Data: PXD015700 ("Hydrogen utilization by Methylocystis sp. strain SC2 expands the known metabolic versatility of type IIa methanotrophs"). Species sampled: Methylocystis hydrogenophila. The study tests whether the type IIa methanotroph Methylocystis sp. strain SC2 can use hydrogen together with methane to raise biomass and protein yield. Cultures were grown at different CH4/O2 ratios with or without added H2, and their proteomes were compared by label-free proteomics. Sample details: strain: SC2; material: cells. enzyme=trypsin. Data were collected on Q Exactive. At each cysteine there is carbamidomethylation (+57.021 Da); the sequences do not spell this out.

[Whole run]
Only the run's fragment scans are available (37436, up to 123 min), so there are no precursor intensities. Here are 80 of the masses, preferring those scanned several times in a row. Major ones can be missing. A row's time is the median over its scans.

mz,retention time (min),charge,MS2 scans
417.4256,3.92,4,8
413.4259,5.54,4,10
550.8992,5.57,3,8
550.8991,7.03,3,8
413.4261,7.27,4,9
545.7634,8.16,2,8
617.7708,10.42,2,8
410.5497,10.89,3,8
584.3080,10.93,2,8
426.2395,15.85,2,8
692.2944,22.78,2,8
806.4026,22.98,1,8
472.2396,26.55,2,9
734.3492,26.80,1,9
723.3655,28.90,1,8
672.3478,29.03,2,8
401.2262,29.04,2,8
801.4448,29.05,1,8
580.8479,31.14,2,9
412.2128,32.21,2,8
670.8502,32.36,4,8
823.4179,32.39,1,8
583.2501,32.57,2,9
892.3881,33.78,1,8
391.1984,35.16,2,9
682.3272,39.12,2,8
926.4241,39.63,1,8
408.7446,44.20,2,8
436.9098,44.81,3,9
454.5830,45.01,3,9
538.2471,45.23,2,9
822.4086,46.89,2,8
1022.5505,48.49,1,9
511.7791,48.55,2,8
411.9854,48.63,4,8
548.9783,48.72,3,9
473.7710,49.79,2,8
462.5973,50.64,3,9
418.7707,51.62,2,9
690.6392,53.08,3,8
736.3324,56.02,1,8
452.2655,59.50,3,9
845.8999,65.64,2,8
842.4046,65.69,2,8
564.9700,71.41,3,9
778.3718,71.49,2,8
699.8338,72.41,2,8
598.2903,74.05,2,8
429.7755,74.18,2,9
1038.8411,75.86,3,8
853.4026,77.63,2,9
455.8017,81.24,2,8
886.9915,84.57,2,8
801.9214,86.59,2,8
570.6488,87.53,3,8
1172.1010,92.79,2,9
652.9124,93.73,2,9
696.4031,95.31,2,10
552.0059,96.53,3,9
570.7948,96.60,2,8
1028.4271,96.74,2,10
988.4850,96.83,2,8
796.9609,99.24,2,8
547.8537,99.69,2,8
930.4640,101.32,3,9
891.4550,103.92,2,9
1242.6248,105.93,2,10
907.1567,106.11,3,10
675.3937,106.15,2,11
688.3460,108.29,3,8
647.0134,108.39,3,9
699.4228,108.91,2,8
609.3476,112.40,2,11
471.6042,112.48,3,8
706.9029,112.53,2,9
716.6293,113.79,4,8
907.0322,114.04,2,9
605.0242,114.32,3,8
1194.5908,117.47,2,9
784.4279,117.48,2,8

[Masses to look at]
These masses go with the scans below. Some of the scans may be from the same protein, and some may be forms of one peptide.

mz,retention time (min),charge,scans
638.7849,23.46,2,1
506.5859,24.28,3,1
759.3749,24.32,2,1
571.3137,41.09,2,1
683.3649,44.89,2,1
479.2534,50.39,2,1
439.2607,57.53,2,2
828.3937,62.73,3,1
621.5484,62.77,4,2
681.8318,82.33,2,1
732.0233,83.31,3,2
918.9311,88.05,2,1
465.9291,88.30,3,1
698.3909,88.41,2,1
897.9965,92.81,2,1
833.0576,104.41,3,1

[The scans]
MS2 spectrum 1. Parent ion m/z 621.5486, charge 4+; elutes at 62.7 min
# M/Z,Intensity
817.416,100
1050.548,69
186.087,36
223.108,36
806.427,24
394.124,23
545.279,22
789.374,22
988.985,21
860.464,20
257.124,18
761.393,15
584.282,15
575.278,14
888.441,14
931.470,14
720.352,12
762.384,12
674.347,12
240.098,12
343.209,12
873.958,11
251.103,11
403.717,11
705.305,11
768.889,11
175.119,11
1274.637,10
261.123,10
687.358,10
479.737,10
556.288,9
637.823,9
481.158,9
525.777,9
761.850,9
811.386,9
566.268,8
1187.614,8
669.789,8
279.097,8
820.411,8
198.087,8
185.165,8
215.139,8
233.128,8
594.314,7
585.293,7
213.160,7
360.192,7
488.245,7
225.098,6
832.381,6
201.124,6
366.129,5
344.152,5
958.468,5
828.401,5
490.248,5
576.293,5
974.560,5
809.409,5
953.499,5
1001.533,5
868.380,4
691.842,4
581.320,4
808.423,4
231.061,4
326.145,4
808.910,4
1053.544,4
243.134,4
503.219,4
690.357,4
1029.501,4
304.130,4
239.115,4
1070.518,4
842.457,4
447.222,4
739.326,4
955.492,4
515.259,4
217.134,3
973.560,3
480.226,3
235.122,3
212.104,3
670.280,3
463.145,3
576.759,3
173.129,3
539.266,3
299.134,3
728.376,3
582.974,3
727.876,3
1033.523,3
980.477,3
Proposed peptide: NAASYDDLPYVSHPFPQTHPAR
Estimated confidence: confident
Protein: Methyltransferase domain-containing protein (EHO51_11045, A0A3G8M7Z7, Methylocystis rosea)
Peak labels: y14^2 at 817.416; y9 at 1050.548; b2 at 186.087; internal SY-CO at 223.108; y7 at 806.427; internal YDD at 394.124; y14^3 at 545.279; y17^2 at 988.985; b3 at 257.124; internal PYVSH at 584.282; y16^2 at 931.470; b3-NH3 at 240.098; y3 at 343.209; y15^2 at 873.958; internal SY at 251.103; y7^2 at 403.717; y13^2 at 768.889; y1 at 175.119; y11 at 1274.637; internal PY at 261.123; y12^2 at 687.358; y11^2 at 637.823; internal SYDD at 481.158; y9^2 at 525.777; y10 at 1187.614; internal YD at 279.097; internal PY-CO at 233.128; internal PYV at 360.192; internal SH at 225.098; internal SYD at 366.129; prec^3 at 828.401; y14-NH3^2 iso1 at 809.409; y8 at 953.499; y5 at 581.320; internal DD at 231.061; b4-H2O at 326.145; y14-NH3^2 at 808.910; b3-H2O at 239.115; y18^2 at 1070.518; internal PYVS at 447.222; y15^3 at 582.974; y9-NH3 at 1033.523; y17-NH3^2 at 980.477
Probably mixed in: HPIVGEGAVIVDVSPSER [z=3] - y4 at 488.245; y5 at 575.278; y6 at 674.347; b7 at 690.357; b8 at 761.393; y7 at 789.374; b9 at 860.464; y8 at 888.441; y9 at 1001.533

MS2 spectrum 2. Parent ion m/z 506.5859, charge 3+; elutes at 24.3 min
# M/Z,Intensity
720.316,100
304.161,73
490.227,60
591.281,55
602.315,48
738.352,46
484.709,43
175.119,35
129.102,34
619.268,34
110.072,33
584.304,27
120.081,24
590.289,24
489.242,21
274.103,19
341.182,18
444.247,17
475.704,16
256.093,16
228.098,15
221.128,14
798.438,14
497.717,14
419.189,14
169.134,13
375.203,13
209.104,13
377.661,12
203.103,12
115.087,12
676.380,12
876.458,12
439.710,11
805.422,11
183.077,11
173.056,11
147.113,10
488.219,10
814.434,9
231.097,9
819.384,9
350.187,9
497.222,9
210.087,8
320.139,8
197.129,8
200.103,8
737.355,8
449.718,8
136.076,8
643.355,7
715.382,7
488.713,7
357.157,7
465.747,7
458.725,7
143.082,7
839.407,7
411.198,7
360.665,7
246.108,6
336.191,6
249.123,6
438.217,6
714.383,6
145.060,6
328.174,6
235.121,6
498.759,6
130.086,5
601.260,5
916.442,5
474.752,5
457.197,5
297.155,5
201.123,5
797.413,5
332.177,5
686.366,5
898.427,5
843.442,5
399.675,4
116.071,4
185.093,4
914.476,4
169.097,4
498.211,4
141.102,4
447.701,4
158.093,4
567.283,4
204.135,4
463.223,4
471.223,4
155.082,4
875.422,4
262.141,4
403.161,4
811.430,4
Proposed peptide: LKGDTSPVTEADER
Estimated confidence: confident
Protein: 3'(2'),5'-bisphosphate nucleotidase CysQ (cysQ, A0ABX6EHP0, Methylocystis rosea)
Peak labels: y6 at 720.316; y2 at 304.161; y4 at 490.227; b6 at 602.315; y1 at 175.119; y5 at 619.268; b6-H2O at 584.304; internal GDT at 274.103; b7-H2O^2 at 341.182; internal GDT-H2O at 256.093; b8 at 798.438; y3 at 419.189; y7 at 819.384; b7^2 at 350.187; y8-H2O^2 at 449.718; y8^2 at 458.725; y6^2 at 360.665; y5-H2O at 601.260; y8 at 916.442; y8-H2O at 898.427; b3-H2O^2 at 141.102; y1-NH3 at 158.093

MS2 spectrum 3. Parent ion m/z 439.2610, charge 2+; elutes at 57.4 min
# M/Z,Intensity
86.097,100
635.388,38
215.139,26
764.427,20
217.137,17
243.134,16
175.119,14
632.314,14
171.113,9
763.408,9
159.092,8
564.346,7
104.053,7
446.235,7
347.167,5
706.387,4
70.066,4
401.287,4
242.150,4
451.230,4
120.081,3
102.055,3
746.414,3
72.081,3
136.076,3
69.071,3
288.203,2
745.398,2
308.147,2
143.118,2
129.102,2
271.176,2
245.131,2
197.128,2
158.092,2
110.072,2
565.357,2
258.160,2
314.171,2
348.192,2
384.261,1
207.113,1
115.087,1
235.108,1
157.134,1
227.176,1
Proposed peptide: IEAYLLR
Estimated confidence: confident
Protein: 3'(2'),5'-bisphosphate nucleotidase CysQ (cysQ, A0ABX6EHP0, Methylocystis rosea)
Peak labels: imm(L/I) at 86.097; y5 at 635.388; a2 at 215.139; y6 at 764.427; b2 at 243.134; y1 at 175.119; y4 at 564.346; y3 at 401.287; imm(E) at 102.055; y6-H2O at 746.414; imm(Y) at 136.076; y2 at 288.203; y2-NH3 at 271.176; y1-NH3 at 158.092; b3 at 314.171; internal AYL at 348.192; y3-NH3 at 384.261; internal AY-CO at 207.113; internal AY at 235.108; internal LL at 227.176

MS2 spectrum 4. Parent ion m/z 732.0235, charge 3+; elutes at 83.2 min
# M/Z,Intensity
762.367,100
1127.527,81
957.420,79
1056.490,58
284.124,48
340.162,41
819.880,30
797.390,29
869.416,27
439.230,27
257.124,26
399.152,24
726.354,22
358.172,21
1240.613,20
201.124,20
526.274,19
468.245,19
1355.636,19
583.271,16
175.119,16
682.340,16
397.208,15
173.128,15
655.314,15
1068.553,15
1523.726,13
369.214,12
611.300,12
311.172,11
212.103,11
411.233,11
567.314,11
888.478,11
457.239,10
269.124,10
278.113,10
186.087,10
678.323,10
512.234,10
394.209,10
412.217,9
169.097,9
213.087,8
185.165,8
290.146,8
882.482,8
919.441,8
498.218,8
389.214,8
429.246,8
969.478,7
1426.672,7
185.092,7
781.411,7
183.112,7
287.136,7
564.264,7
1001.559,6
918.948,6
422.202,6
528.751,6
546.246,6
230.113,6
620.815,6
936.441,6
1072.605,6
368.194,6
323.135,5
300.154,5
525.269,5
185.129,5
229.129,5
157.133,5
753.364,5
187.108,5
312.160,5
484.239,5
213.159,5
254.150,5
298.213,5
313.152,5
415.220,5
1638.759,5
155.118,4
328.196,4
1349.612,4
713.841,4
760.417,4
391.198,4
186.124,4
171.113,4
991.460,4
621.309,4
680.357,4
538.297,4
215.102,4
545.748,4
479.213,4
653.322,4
Proposed peptide: AGQTVVEPADVAVCAAEHVDR
Estimated confidence: confident
Protein: Methyltransferase domain-containing protein (EHO51_11045, A0A3G8M7Z7, Methylocystis rosea)
Peak labels: y10 at 1127.527; y8 at 957.420; y9 at 1056.490; internal PAD at 284.124; b4-H2O at 340.162; y15^2 at 819.880; y7 at 797.390; y16^2 at 869.416; b5-H2O at 439.230; b3 at 257.124; y6 at 726.354; b4 at 358.172; internal TV at 201.124; y4 at 526.274; y1 at 175.119; internal VEPA at 397.208; internal TV-CO at 173.128; y5 at 655.314; internal QT-H2O at 212.103; b5 at 457.239; internal GQT-H2O at 269.124; internal GQ at 186.087; internal PA at 169.097; y2 at 290.146; y17^2 iso1 at 919.441; y3 at 389.214; a5 at 429.246; y18^2 at 969.478; internal TV-H2O at 183.112; internal GQT at 287.136; y10^2 at 564.264; y17^2 at 918.948; y9^2 at 528.751; internal QT at 230.113; a3 at 229.129; internal DV-CO at 187.108; y15 at 1638.759; internal VA at 171.113; b6-H2O at 538.297; internal DV at 215.102; y8^2 at 479.213

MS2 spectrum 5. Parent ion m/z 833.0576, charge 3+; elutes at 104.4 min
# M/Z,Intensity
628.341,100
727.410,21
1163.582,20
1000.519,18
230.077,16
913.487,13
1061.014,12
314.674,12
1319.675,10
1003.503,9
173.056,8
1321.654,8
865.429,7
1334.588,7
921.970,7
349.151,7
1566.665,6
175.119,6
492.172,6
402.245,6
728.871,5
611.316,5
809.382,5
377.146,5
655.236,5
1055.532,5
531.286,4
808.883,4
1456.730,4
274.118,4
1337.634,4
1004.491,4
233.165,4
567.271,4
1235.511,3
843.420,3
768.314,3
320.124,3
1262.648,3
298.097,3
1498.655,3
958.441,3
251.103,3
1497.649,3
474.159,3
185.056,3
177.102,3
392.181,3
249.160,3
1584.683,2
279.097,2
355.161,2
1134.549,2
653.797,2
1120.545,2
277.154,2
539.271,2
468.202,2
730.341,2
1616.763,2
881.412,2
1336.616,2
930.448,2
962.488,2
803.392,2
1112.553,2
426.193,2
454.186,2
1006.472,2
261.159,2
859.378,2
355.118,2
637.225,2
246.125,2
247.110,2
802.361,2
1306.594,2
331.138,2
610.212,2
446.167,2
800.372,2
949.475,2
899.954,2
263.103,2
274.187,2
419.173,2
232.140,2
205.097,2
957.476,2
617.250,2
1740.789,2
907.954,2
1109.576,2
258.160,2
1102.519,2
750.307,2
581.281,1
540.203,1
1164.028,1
Proposed peptide: DGGFDYIICHGVYSWVPEQVR
Estimated confidence: confident
Protein: Methyltransferase domain-containing protein (EHO51_11045, A0A3G8M7Z7, Methylocystis rosea)
Peak labels: y5 at 628.341; y6 at 727.410; y9 at 1163.582; y8 at 1000.519; b3 at 230.077; y7 at 913.487; y17^2 at 1061.014; y5^2 at 314.674; y11 at 1319.675; y16^2 at 1003.503; b2 at 173.056; y14^2 at 865.429; b12 at 1334.588; y15^2 at 921.970; a4 at 349.151; b14-H2O at 1566.665; y1 at 175.119; b5 at 492.172; y3 at 402.245; y12^2 at 728.871; y5-NH3 at 611.316; y13^2 iso1 at 809.382; b4 at 377.146; b6 at 655.236; y4 at 531.286; y13^2 at 808.883; y12 at 1456.730; internal SW at 274.118; b11 at 1235.511; b7 at 768.314; internal GFD at 320.124; y10 at 1262.648; internal CH at 298.097; b13 iso1 at 1498.655; internal YS at 251.103; b13 at 1497.649; b5-H2O at 474.159; internal GF-CO at 177.102; internal DYI at 392.181; internal YI-CO at 249.160; b14 at 1584.683; internal DY at 279.097; internal PEQ at 355.161; y18^2 at 1134.549; internal YI at 277.154; internal ICHG at 468.202; y13 at 1616.763; internal CHGV at 454.186; internal CHG at 355.118; b6-H2O at 637.225; internal SW-CO at 246.125; a12 at 1306.594; y13-NH3^2 at 800.372; internal FD at 263.103; y2 at 274.187; internal GF at 205.097; b7-H2O at 750.307

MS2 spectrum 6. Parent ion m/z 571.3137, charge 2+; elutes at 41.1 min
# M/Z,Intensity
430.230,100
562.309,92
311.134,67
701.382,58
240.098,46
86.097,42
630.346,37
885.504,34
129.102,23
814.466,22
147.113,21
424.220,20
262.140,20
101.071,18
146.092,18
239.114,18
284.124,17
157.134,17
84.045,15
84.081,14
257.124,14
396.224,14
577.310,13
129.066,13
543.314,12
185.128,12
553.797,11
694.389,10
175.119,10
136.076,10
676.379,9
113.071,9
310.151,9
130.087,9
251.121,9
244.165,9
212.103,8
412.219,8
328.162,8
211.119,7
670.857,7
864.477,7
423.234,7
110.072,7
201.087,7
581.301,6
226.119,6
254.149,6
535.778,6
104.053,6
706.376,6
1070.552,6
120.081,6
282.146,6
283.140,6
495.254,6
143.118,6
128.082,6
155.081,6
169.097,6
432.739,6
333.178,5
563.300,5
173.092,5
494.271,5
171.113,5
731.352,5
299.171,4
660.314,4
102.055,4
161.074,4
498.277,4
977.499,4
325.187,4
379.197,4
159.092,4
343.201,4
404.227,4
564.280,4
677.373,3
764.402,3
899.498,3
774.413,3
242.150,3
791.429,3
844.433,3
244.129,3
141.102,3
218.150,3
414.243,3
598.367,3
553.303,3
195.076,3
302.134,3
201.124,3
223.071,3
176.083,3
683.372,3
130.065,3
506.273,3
Proposed peptide: QQALASLPADK
Estimated confidence: confident
Protein: LapA family protein (EHO51_12505, A0A3G8M6G4, Methylocystis rosea)
Peak labels: y4 at 430.230; prec-H2O^2 at 562.309; b3-NH3 at 311.134; y7 at 701.382; b2-NH3 at 240.098; imm(L/I) at 86.097; y6 at 630.346; y9 at 885.504; y1-H2O at 129.102; y8 at 814.466; y1 at 147.113; b4-NH3 at 424.220; y2 at 262.140; a1 at 101.071; b2-H2O at 239.114; internal PAD at 284.124; internal AL-CO at 157.134; imm(Q-NH3) at 84.045; imm(K-NH3) at 84.081; b2 at 257.124; y5 at 543.314; internal AL at 185.128; b7-H2O at 694.389; b3-H2O at 310.151; y1-NH3 at 130.087; y4-H2O at 412.219; b3 at 328.162; b4-H2O at 423.234; b6-H2O at 581.301; b5-NH3 at 495.254; internal PA at 169.097; y3 at 333.178; b5-H2O at 494.271; y10-H2O^2 at 498.277; b10-H2O at 977.499; y2-H2O at 244.129; internal PA-CO at 141.102; internal SL at 201.124; y7-H2O at 683.372
Probably mixed in: GLQLAGGACAPK [z=2] - b2 at 171.113; y2 at 244.165; b3 at 299.171; y7 at 660.314; y8 at 731.352; y9 at 844.433

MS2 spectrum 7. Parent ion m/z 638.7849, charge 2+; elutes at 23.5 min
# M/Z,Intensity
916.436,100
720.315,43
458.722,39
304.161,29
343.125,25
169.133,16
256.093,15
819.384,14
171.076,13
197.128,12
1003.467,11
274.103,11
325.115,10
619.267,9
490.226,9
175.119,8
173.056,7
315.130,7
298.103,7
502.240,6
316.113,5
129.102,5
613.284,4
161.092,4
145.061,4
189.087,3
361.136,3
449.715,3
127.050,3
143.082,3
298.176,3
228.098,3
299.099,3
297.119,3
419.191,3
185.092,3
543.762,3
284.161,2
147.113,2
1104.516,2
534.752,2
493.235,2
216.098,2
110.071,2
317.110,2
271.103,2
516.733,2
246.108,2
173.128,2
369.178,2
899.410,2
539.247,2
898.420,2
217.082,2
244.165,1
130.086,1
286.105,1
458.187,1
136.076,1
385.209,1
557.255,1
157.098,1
Relative to scan 2, this peptide measures about 241.18 Da lighter. Shared peaks include scan 2's y2, y3, y4, y5, y6, y7, y8 and y8^2. Shifted by that mass: scan 2's b6 to 361.136 (b4 here), b8 to 557.255 (b6 here).
Proposed peptide: GDTSPVTEADER
Estimated confidence: confident
Protein: 3'(2'),5'-bisphosphate nucleotidase CysQ (cysQ, A0ABX6EHP0, Methylocystis rosea)
Peak labels: y8 at 916.436; y6 at 720.315; y8^2 at 458.722; y2 at 304.161; b4-H2O at 343.125; internal PV-CO at 169.133; b3-H2O at 256.093; y7 at 819.384; internal TS-H2O at 171.076; internal PV at 197.128; y9 at 1003.467; b3 at 274.103; y5 at 619.267; y4 at 490.226; y1 at 175.119; b2 at 173.056; internal EAD-H2O at 298.103; y9^2 at 502.240; internal EAD at 316.113; internal PVTEAD at 613.284; internal TS-CO at 161.092; a2 at 145.061; internal TS at 189.087; b4 at 361.136; y8-H2O^2 at 449.715; internal PVT at 298.176; y3 at 419.191; internal SP at 185.092; y10-H2O^2 at 543.762; internal SPV at 284.161; y10 at 1104.516; y9-H2O^2 at 493.235; a3 at 246.108; y8-NH3 at 899.410; b6-H2O at 539.247; y8-H2O at 898.420; internal DT at 217.082; b5 at 458.187; internal TSPV at 385.209; b6 at 557.255; internal SP-CO at 157.098

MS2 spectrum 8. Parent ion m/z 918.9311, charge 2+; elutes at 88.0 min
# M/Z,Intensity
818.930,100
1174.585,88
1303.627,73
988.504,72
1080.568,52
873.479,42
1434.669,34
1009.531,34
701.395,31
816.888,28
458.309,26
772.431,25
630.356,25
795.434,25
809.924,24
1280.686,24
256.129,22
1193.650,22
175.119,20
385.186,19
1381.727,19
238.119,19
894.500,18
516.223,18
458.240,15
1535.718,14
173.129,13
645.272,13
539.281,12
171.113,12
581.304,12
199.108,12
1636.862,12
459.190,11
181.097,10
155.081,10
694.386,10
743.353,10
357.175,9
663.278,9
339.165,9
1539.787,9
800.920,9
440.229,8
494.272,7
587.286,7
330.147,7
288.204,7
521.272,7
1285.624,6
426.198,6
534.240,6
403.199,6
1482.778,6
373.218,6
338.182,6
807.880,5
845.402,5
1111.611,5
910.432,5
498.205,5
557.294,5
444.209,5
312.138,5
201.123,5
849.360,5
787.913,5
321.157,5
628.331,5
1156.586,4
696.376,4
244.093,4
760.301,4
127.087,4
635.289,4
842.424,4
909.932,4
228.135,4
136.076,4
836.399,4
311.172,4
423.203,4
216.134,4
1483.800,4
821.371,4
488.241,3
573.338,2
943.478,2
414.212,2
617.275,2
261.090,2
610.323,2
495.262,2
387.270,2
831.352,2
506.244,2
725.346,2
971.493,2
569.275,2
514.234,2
Proposed peptide: FGPTMEWDTAAGDAVLR
Estimated confidence: confident
Protein: 3'(2'),5'-bisphosphate nucleotidase CysQ (cysQ, A0ABX6EHP0, Methylocystis rosea)
Peak labels: y11 at 1174.585; y12 at 1303.627; y10 at 988.504; y9 at 873.479; y13 at 1434.669; y7 at 701.395; y15^2 at 816.888; y4 at 458.309; y8 at 772.431; y6 at 630.356; internal GPT at 256.129; y1 at 175.119; b4-H2O at 385.186; internal GPT-H2O at 238.119; b5-H2O at 516.223; y14 at 1535.718; b6-H2O at 645.272; internal AV at 171.113; internal PT at 199.108; internal PTME at 459.190; internal PT-H2O at 181.097; internal GP at 155.081; b6 at 663.278; internal PTM at 330.147; y2 at 288.204; y12-H2O at 1285.624; b5 at 534.240; b4 at 403.199; y15-H2O^2 at 807.880; y16^2 at 845.402; prec-H2O^2 iso1 at 910.432; internal PTM-H2O at 312.138; b7 at 849.360; internal AGD at 244.093; internal PTMEWD at 760.301; internal GP-CO at 127.087; a6 at 635.289; prec-H2O^2 at 909.932; y16-H2O^2 at 836.399; y5 at 573.338; internal ME at 261.090; y3 at 387.270; b7-H2O at 831.352; a5 at 506.244
Probably mixed in: SLPGTTSLADVTLSGVYR [z=2] - b2 at 201.123; y2 at 338.182; y4 at 494.272; b6 at 557.294; y5 at 581.304; y6 at 694.386; y7 at 795.434; y8 at 894.500; b10 at 943.478; y9 at 1009.531; y10 at 1080.568; y11 at 1193.650; y12 at 1280.686; y13 at 1381.727; y14 at 1482.778; y16 at 1636.862

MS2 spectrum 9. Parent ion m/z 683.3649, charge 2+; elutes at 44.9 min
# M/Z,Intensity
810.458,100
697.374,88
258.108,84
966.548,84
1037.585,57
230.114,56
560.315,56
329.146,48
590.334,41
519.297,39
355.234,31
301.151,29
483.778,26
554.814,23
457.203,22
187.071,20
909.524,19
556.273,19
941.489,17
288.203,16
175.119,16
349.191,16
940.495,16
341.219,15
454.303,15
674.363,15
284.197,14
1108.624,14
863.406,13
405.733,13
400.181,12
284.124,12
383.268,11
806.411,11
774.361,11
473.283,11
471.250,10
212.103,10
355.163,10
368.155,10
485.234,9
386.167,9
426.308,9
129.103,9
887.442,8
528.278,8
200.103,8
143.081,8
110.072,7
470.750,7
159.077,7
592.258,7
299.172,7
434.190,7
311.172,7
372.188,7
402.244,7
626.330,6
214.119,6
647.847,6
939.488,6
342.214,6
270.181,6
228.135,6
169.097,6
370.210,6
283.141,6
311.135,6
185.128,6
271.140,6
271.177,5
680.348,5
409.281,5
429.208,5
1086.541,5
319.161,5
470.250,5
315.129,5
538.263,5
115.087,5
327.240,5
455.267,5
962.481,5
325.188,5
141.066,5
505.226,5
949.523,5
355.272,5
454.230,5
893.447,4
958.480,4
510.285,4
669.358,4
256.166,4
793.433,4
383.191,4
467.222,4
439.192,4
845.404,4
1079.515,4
Proposed peptide: ADAAAGVLHSANLR
Estimated confidence: confident
Protein: Methyltransferase domain-containing protein (EHO51_11045, A0A3G8M7Z7, Methylocystis rosea)
Peak labels: y7 at 810.458; y6 at 697.374; b3 at 258.108; y9 at 966.548; y10 at 1037.585; a3 at 230.114; y5 at 560.315; b4 at 329.146; y12^2 at 590.334; y10^2 at 519.297; a4 at 301.151; y9^2 at 483.778; y11^2 at 554.814; b6 at 457.203; b2 at 187.071; y8 at 909.524; b7 at 556.273; y2 at 288.203; y1 at 175.119; internal AGVL at 341.219; prec-H2O^2 at 674.363; y11 at 1108.624; y7^2 at 405.733; b5 at 400.181; b9 at 806.411; y4 at 473.283; a7 at 528.278; internal AAG at 200.103; internal AA at 143.081; imm(H) at 110.072; a2 at 159.077; internal ANL at 299.172; a5 at 372.188; y3 at 402.244; internal AAA at 214.119; y13^2 at 647.847; internal GVL at 270.181; internal NL at 228.135; b4-H2O at 311.135; internal AAAG at 271.140; y2-NH3 at 271.177; y6-NH3 at 680.348; a6 at 429.208; b7-H2O at 538.263; internal AA-CO at 115.087; y8^2 at 455.267; y9-NH3 at 949.523; b10 at 893.447; b8 at 669.358; y7-NH3 at 793.433; b6-H2O at 439.192

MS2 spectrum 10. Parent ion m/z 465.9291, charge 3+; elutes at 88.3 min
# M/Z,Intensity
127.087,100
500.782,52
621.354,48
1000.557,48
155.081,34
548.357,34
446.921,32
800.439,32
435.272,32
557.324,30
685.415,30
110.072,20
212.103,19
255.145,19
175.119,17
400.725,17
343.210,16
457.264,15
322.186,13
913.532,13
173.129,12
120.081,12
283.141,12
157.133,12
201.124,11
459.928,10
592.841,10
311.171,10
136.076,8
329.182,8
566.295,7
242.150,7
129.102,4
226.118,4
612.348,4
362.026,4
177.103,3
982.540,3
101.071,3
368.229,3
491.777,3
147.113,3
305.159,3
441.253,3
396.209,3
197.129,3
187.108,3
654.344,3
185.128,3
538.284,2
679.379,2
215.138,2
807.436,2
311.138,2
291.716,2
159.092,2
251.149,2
Proposed peptide: GPGAISLDHLLFR
Estimated confidence: confident
Protein: DoxX family membrane protein (F7D13_01720, A0ABX6EFW4, Methylocystis rosea)
Peak labels: a2 at 127.087; y8^2 at 500.782; y11^2 at 621.354; y8 at 1000.557; b2 at 155.081; y4 at 548.357; y12^3 at 446.921; y6 at 800.439; y3 at 435.272; y9^2 at 557.324; y5 at 685.415; imm(H) at 110.072; b3 at 212.103; a4 at 255.145; y1 at 175.119; y6^2 at 400.725; y5^2 at 343.210; y7^2 at 457.264; y2 at 322.186; y7 at 913.532; internal IS-CO at 173.129; imm(F) at 120.081; b4 at 283.141; internal AI-CO at 157.133; internal IS at 201.124; prec-H2O^3 at 459.928; y10^2 at 592.841; internal GAIS at 329.182; internal GAI at 242.150; internal PGA at 226.118; y11-H2O^2 at 612.348; y8-H2O at 982.540; y8-H2O^2 at 491.777; y2-NH3 at 305.159; internal AI at 185.128; internal HL at 251.149

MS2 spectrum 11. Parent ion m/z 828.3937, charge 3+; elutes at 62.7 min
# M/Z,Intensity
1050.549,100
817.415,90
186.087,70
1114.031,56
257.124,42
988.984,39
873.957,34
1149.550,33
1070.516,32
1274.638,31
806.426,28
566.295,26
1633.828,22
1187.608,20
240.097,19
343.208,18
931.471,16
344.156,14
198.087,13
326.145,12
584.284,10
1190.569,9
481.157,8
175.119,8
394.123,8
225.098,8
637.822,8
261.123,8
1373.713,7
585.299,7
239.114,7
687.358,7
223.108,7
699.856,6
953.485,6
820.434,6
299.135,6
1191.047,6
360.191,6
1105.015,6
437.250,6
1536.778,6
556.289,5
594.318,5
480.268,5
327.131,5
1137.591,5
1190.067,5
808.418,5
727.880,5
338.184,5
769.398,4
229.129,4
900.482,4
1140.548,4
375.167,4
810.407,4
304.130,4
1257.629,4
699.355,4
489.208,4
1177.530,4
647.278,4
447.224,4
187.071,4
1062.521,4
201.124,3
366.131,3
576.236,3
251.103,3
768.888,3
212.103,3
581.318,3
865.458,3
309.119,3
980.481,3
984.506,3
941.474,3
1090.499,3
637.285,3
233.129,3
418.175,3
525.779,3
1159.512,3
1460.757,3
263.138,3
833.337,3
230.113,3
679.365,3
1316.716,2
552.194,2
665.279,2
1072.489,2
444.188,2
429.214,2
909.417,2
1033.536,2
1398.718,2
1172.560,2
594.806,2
Same neutral mass as scan 1, at another charge and at about the same time. Shared peaks include scan 1's y11^2, y12^2, y13^2, y14^2, y15^2, y16^2, y17^2 and y18^2.
Proposed peptide: NAASYDDLPYVSHPFPQTHPAR
Estimated confidence: confident
Protein: Methyltransferase domain-containing protein (EHO51_11045, A0A3G8M7Z7, Methylocystis rosea)
Peak labels: y9 at 1050.549; y14^2 at 817.415; b2 at 186.087; y19^2 at 1114.031; b3 at 257.124; y17^2 at 988.984; y15^2 at 873.957; y20^2 at 1149.550; y18^2 at 1070.516; y11 at 1274.638; y7 at 806.426; y14 at 1633.828; y10 at 1187.608; b3-NH3 at 240.097; y3 at 343.208; y16^2 at 931.471; b4 at 344.156; b4-H2O at 326.145; internal PYVSH at 584.284; internal SYDD at 481.157; y1 at 175.119; internal YDD at 394.123; internal SH at 225.098; y11^2 at 637.822; internal PY at 261.123; y12 at 1373.713; y10-H2O^2 at 585.299; b3-H2O at 239.114; y12^2 at 687.358; internal SY-CO at 223.108; internal PYV at 360.191; y13 at 1536.778; y4 at 480.268; b4-NH3 at 327.131; a3 at 229.129; y20-H2O^2 at 1140.548; b5-H2O at 489.208; internal PYVS at 447.224; internal SYD at 366.131; internal SY at 251.103; y13^2 at 768.888; internal QT-H2O at 212.103; y5 at 581.318; internal PY-CO at 233.129; y9^2 at 525.779; internal YV at 263.138; b8-NH3 at 833.337; internal QT at 230.113

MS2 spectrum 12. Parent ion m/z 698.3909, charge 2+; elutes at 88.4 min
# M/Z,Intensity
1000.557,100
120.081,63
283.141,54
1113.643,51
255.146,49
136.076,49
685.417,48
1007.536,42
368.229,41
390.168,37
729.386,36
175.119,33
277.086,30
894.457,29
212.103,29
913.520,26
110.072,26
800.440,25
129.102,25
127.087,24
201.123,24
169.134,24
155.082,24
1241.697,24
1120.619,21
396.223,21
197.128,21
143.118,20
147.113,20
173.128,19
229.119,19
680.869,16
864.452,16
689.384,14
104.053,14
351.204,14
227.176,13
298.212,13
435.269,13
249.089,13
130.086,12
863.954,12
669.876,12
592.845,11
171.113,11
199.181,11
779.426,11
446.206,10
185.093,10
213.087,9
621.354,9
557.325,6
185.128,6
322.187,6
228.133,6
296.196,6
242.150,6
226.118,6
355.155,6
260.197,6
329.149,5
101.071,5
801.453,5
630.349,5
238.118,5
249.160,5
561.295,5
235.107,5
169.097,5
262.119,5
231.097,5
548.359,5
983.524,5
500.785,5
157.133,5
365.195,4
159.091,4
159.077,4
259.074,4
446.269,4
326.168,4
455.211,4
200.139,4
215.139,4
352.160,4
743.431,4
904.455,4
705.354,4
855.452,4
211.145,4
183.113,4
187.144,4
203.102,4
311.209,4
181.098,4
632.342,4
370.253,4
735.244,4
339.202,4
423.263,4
The same neutral mass as scan 10, at another charge and at about the same time. Recurring here: that scan's y5, y6, y7, y8, y8^2, y9^2, y10^2 and y11^2.
Proposed peptide: GPGAISLDHLLFR
Estimated confidence: confident
Protein: DoxX family membrane protein (F7D13_01720, A0ABX6EFW4, Methylocystis rosea)
Peak labels: y8 at 1000.557; imm(F) at 120.081; b4 at 283.141; y9 at 1113.643; a4 at 255.146; y5 at 685.417; a5 at 368.229; y1 at 175.119; b3 at 212.103; y7 at 913.520; imm(H) at 110.072; y6 at 800.440; a2 at 127.087; internal IS at 201.123; b2 at 155.082; y11 at 1241.697; b5 at 396.223; internal IS-CO at 173.128; internal LD at 229.119; prec-H2O^2 at 689.384; internal LL at 227.176; y3 at 435.269; y12^2 at 669.876; y10^2 at 592.845; internal LL-CO at 199.181; y11^2 at 621.354; y9^2 at 557.325; internal AI at 185.128; y2 at 322.187; internal GAI at 242.150; internal PGA at 226.118; y4 at 548.359; y8-NH3 at 983.524; y8^2 at 500.785; internal AI-CO at 157.133; internal IS-H2O at 183.113; internal PGAI at 339.202

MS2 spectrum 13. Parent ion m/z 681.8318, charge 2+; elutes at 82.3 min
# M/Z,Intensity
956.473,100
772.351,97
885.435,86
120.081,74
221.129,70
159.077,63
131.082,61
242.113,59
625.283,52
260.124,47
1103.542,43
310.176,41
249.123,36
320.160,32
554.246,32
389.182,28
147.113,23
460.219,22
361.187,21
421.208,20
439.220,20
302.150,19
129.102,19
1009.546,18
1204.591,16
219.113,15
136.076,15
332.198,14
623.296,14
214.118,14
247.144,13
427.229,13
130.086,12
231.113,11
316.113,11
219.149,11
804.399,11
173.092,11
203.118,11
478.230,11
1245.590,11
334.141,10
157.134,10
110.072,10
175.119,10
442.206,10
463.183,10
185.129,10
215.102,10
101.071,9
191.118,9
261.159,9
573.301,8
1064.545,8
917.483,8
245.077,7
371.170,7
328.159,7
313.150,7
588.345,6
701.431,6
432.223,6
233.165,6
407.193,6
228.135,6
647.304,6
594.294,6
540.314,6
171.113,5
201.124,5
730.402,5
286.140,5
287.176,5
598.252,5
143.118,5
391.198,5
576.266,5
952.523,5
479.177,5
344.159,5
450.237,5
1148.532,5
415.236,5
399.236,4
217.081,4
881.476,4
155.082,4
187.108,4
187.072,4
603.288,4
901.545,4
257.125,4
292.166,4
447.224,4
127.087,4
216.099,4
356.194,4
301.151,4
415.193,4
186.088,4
Proposed peptide: SATFALFADEYK
Estimated confidence: confident
Protein: DoxX family membrane protein (F7D13_01720, A0ABX6EFW4, Methylocystis rosea)
Peak labels: y8 at 956.473; y6 at 772.351; y7 at 885.435; imm(F) at 120.081; internal TF-CO at 221.129; b2 at 159.077; a2 at 131.082; b3-H2O at 242.113; y5 at 625.283; b3 at 260.124; y9 at 1103.542; y2 at 310.176; internal TF at 249.123; internal ATF at 320.160; y4 at 554.246; b4-H2O at 389.182; y1 at 147.113; b5-H2O at 460.219; y3-H2O at 421.208; y3 at 439.220; internal ATF-H2O at 302.150; y1-H2O at 129.102; y10 at 1204.591; internal FA at 219.113; imm(Y) at 136.076; internal FAL at 332.198; y1-NH3 at 130.086; internal TF-H2O at 231.113; internal ADE at 316.113; internal AT at 173.092; b5 at 478.230; internal FAD at 334.141; internal AL-CO at 157.134; internal FADE at 463.183; internal AL at 185.129; internal FA-CO at 191.118; internal LF at 261.159; b6-H2O at 573.301; internal DE at 245.077; internal LF-CO at 233.165; b4 at 407.193; internal ATFA at 391.198; internal ADEY at 479.177; a5 at 450.237; internal DE-CO at 217.081; internal AT-H2O at 155.082; internal AD at 187.072; y2-H2O at 292.166; internal LFAD at 447.224

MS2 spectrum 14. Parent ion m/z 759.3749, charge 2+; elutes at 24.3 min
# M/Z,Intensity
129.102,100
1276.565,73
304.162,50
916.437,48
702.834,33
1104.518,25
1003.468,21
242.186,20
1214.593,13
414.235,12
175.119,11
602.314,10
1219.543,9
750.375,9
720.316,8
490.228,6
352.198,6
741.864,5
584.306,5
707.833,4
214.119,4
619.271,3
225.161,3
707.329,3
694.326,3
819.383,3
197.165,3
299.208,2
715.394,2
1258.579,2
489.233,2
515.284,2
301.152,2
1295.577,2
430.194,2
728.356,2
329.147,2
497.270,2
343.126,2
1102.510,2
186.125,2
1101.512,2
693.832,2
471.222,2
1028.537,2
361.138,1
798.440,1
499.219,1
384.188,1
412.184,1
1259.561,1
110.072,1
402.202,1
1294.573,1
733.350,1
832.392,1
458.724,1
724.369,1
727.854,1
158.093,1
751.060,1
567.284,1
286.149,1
The same neutral mass as scan 2, at another charge and at about the same time. Recurring here: that scan's y1, y2, y4, y5, y6, y7, y8 and y8^2.
Proposed peptide: LKGDTSPVTEADER
Estimated confidence: confident
Protein: 3'(2'),5'-bisphosphate nucleotidase CysQ (cysQ, A0ABX6EHP0, Methylocystis rosea)
Peak labels: y12 at 1276.565; y2 at 304.162; y8 at 916.437; y13^2 at 702.834; y10 at 1104.518; y9 at 1003.468; b2 at 242.186; b12 at 1214.593; b4 at 414.235; y1 at 175.119; b6 at 602.314; y11 at 1219.543; prec-H2O^2 at 750.375; y6 at 720.316; y4 at 490.228; b6-H2O at 584.306; y5 at 619.271; b2-NH3 at 225.161; y13-NH3^2 at 694.326; y7 at 819.383; b3 at 299.208; b5 at 515.284; internal KGD at 301.152; b5-H2O at 497.270; internal KG at 186.125; y13-H2O^2 at 693.832; internal GDTS at 361.138; b8 at 798.440; internal KGDT at 402.202; y8^2 at 458.724; y1-NH3 at 158.093; y2-H2O at 286.149

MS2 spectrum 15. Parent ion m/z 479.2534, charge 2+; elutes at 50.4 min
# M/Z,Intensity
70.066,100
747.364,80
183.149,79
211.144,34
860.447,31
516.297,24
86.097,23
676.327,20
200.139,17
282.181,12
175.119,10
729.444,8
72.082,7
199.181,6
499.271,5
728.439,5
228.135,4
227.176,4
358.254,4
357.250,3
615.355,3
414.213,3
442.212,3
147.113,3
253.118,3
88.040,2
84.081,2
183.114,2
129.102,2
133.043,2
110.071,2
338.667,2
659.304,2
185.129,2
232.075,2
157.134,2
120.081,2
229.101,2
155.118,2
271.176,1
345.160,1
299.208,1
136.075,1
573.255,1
Proposed peptide: PIACPMLR
Estimated confidence: confident
Protein: Methyltransferase domain-containing protein (EHO51_11045, A0A3G8M7Z7, Methylocystis rosea)
Peak labels: imm(P) at 70.066; y6 at 747.364; a2 at 183.149; b2 at 211.144; y7 at 860.447; y4 at 516.297; imm(L/I) at 86.097; y5 at 676.327; b3 at 282.181; y1 at 175.119; y4-NH3 at 499.271; b4 at 442.212; imm(C(cam)) at 133.043; y5^2 at 338.667; y5-NH3 at 659.304; internal IA at 185.129; internal AC at 232.075; internal IA-CO at 157.134; internal PM at 229.101; y2-NH3 at 271.176; internal IAC at 345.160

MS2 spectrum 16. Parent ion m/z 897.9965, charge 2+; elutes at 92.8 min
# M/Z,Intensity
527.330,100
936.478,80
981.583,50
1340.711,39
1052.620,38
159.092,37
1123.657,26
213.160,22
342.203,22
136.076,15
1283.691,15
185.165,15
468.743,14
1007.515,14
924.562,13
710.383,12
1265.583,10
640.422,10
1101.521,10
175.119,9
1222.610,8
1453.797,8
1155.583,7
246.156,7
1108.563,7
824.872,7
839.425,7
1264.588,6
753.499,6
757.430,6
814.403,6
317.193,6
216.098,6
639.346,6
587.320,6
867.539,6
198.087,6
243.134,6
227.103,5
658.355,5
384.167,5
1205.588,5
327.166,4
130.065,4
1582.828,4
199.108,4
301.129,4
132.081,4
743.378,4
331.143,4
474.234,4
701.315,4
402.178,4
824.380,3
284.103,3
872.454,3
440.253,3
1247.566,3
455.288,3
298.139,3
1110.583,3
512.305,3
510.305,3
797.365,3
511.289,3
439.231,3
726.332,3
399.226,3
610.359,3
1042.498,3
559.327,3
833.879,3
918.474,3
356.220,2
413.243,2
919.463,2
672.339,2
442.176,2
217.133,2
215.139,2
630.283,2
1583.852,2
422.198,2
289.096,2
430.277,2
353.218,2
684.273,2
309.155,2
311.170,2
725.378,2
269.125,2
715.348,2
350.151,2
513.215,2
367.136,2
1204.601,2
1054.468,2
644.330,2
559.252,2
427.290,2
Proposed peptide: VLELGCAAGGNLIPLAAR
Estimated confidence: confident
Protein: Methyltransferase domain-containing protein (EHO51_11045, A0A3G8M7Z7, Methylocystis rosea)
Peak labels: y5 at 527.330; y10 at 981.583; y14 at 1340.711; y11 at 1052.620; y12 at 1123.657; b2 at 213.160; b3 at 342.203; y13 at 1283.691; a2 at 185.165; y9 at 924.562; y1 at 175.119; y15 at 1453.797; b12 at 1155.583; y2 at 246.156; y7 at 753.499; y3 at 317.193; y8 at 867.539; internal LE at 243.134; y16 at 1582.828; b7 at 743.378; internal LGC at 331.143; internal LGCA at 402.178; b4 at 455.288; b5 at 512.305; y5-NH3 at 510.305; b11 at 1042.498; internal LEL at 356.220; b6 at 672.339; internal LE-CO at 215.139; internal GCA at 289.096; y4 at 430.277; internal PLAA at 353.218; a4 at 427.290

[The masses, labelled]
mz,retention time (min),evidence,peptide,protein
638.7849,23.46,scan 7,GDTSPVTEADER,cysQ
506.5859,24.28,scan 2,LKGDTSPVTEADER,cysQ
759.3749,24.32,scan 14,LKGDTSPVTEADER,cysQ
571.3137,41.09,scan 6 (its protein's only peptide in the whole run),QQALASLPADK,LapA family protein (A0A3G8M6G4) (rests on one peptide)
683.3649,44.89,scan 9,ADAAAGVLHSANLR,Methyltransferase domain-containing protein (A0A3G8M7Z7)
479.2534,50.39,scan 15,PIACPMLR,Methyltransferase domain-containing protein (A0A3G8M7Z7)
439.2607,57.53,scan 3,IEAYLLR,cysQ
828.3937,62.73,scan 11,NAASYDDLPYVSHPFPQTHPAR,Methyltransferase domain-containing protein (A0A3G8M7Z7)
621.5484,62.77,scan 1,NAASYDDLPYVSHPFPQTHPAR,Methyltransferase domain-containing protein (A0A3G8M7Z7)
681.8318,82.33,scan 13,SATFALFADEYK,DoxX family membrane protein (A0ABX6EFW4)
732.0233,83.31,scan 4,AGQTVVEPADVAVCAAEHVDR,Methyltransferase domain-containing protein (A0A3G8M7Z7)
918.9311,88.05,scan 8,FGPTMEWDTAAGDAVLR,cysQ
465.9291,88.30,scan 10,GPGAISLDHLLFR,DoxX family membrane protein (A0ABX6EFW4)
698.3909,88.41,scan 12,GPGAISLDHLLFR,DoxX family membrane protein (A0ABX6EFW4)
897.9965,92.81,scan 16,VLELGCAAGGNLIPLAAR,Methyltransferase domain-containing protein (A0A3G8M7Z7)
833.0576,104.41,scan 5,DGGFDYIICHGVYSWVPEQVR,Methyltransferase domain-containing protein (A0A3G8M7Z7)

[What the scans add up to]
- Scans 1, 4, 5, 9, 11, 15 and 16: 6 peptides of Methyltransferase domain-containing protein (EHO51_11045, A0A3G8M7Z7, Methylocystis rosea). These scans cover residues 16-37, 57-74, 119-139, 432-453 and 497-517 of its 530 residues.
- Scans 2, 3, 7, 8 and 14: 4 peptides of 3'(2'),5'-bisphosphate nucleotidase CysQ (cysQ, A0ABX6EHP0, Methylocystis rosea). These scans cover residues 47-67 and 225-241 of its 285 residues.
- Scans 10, 12 and 13: 2 peptides of DoxX family membrane protein (F7D13_01720, A0ABX6EFW4, Methylocystis rosea). These scans cover residues 63-74 and 145-157 of its 164 residues.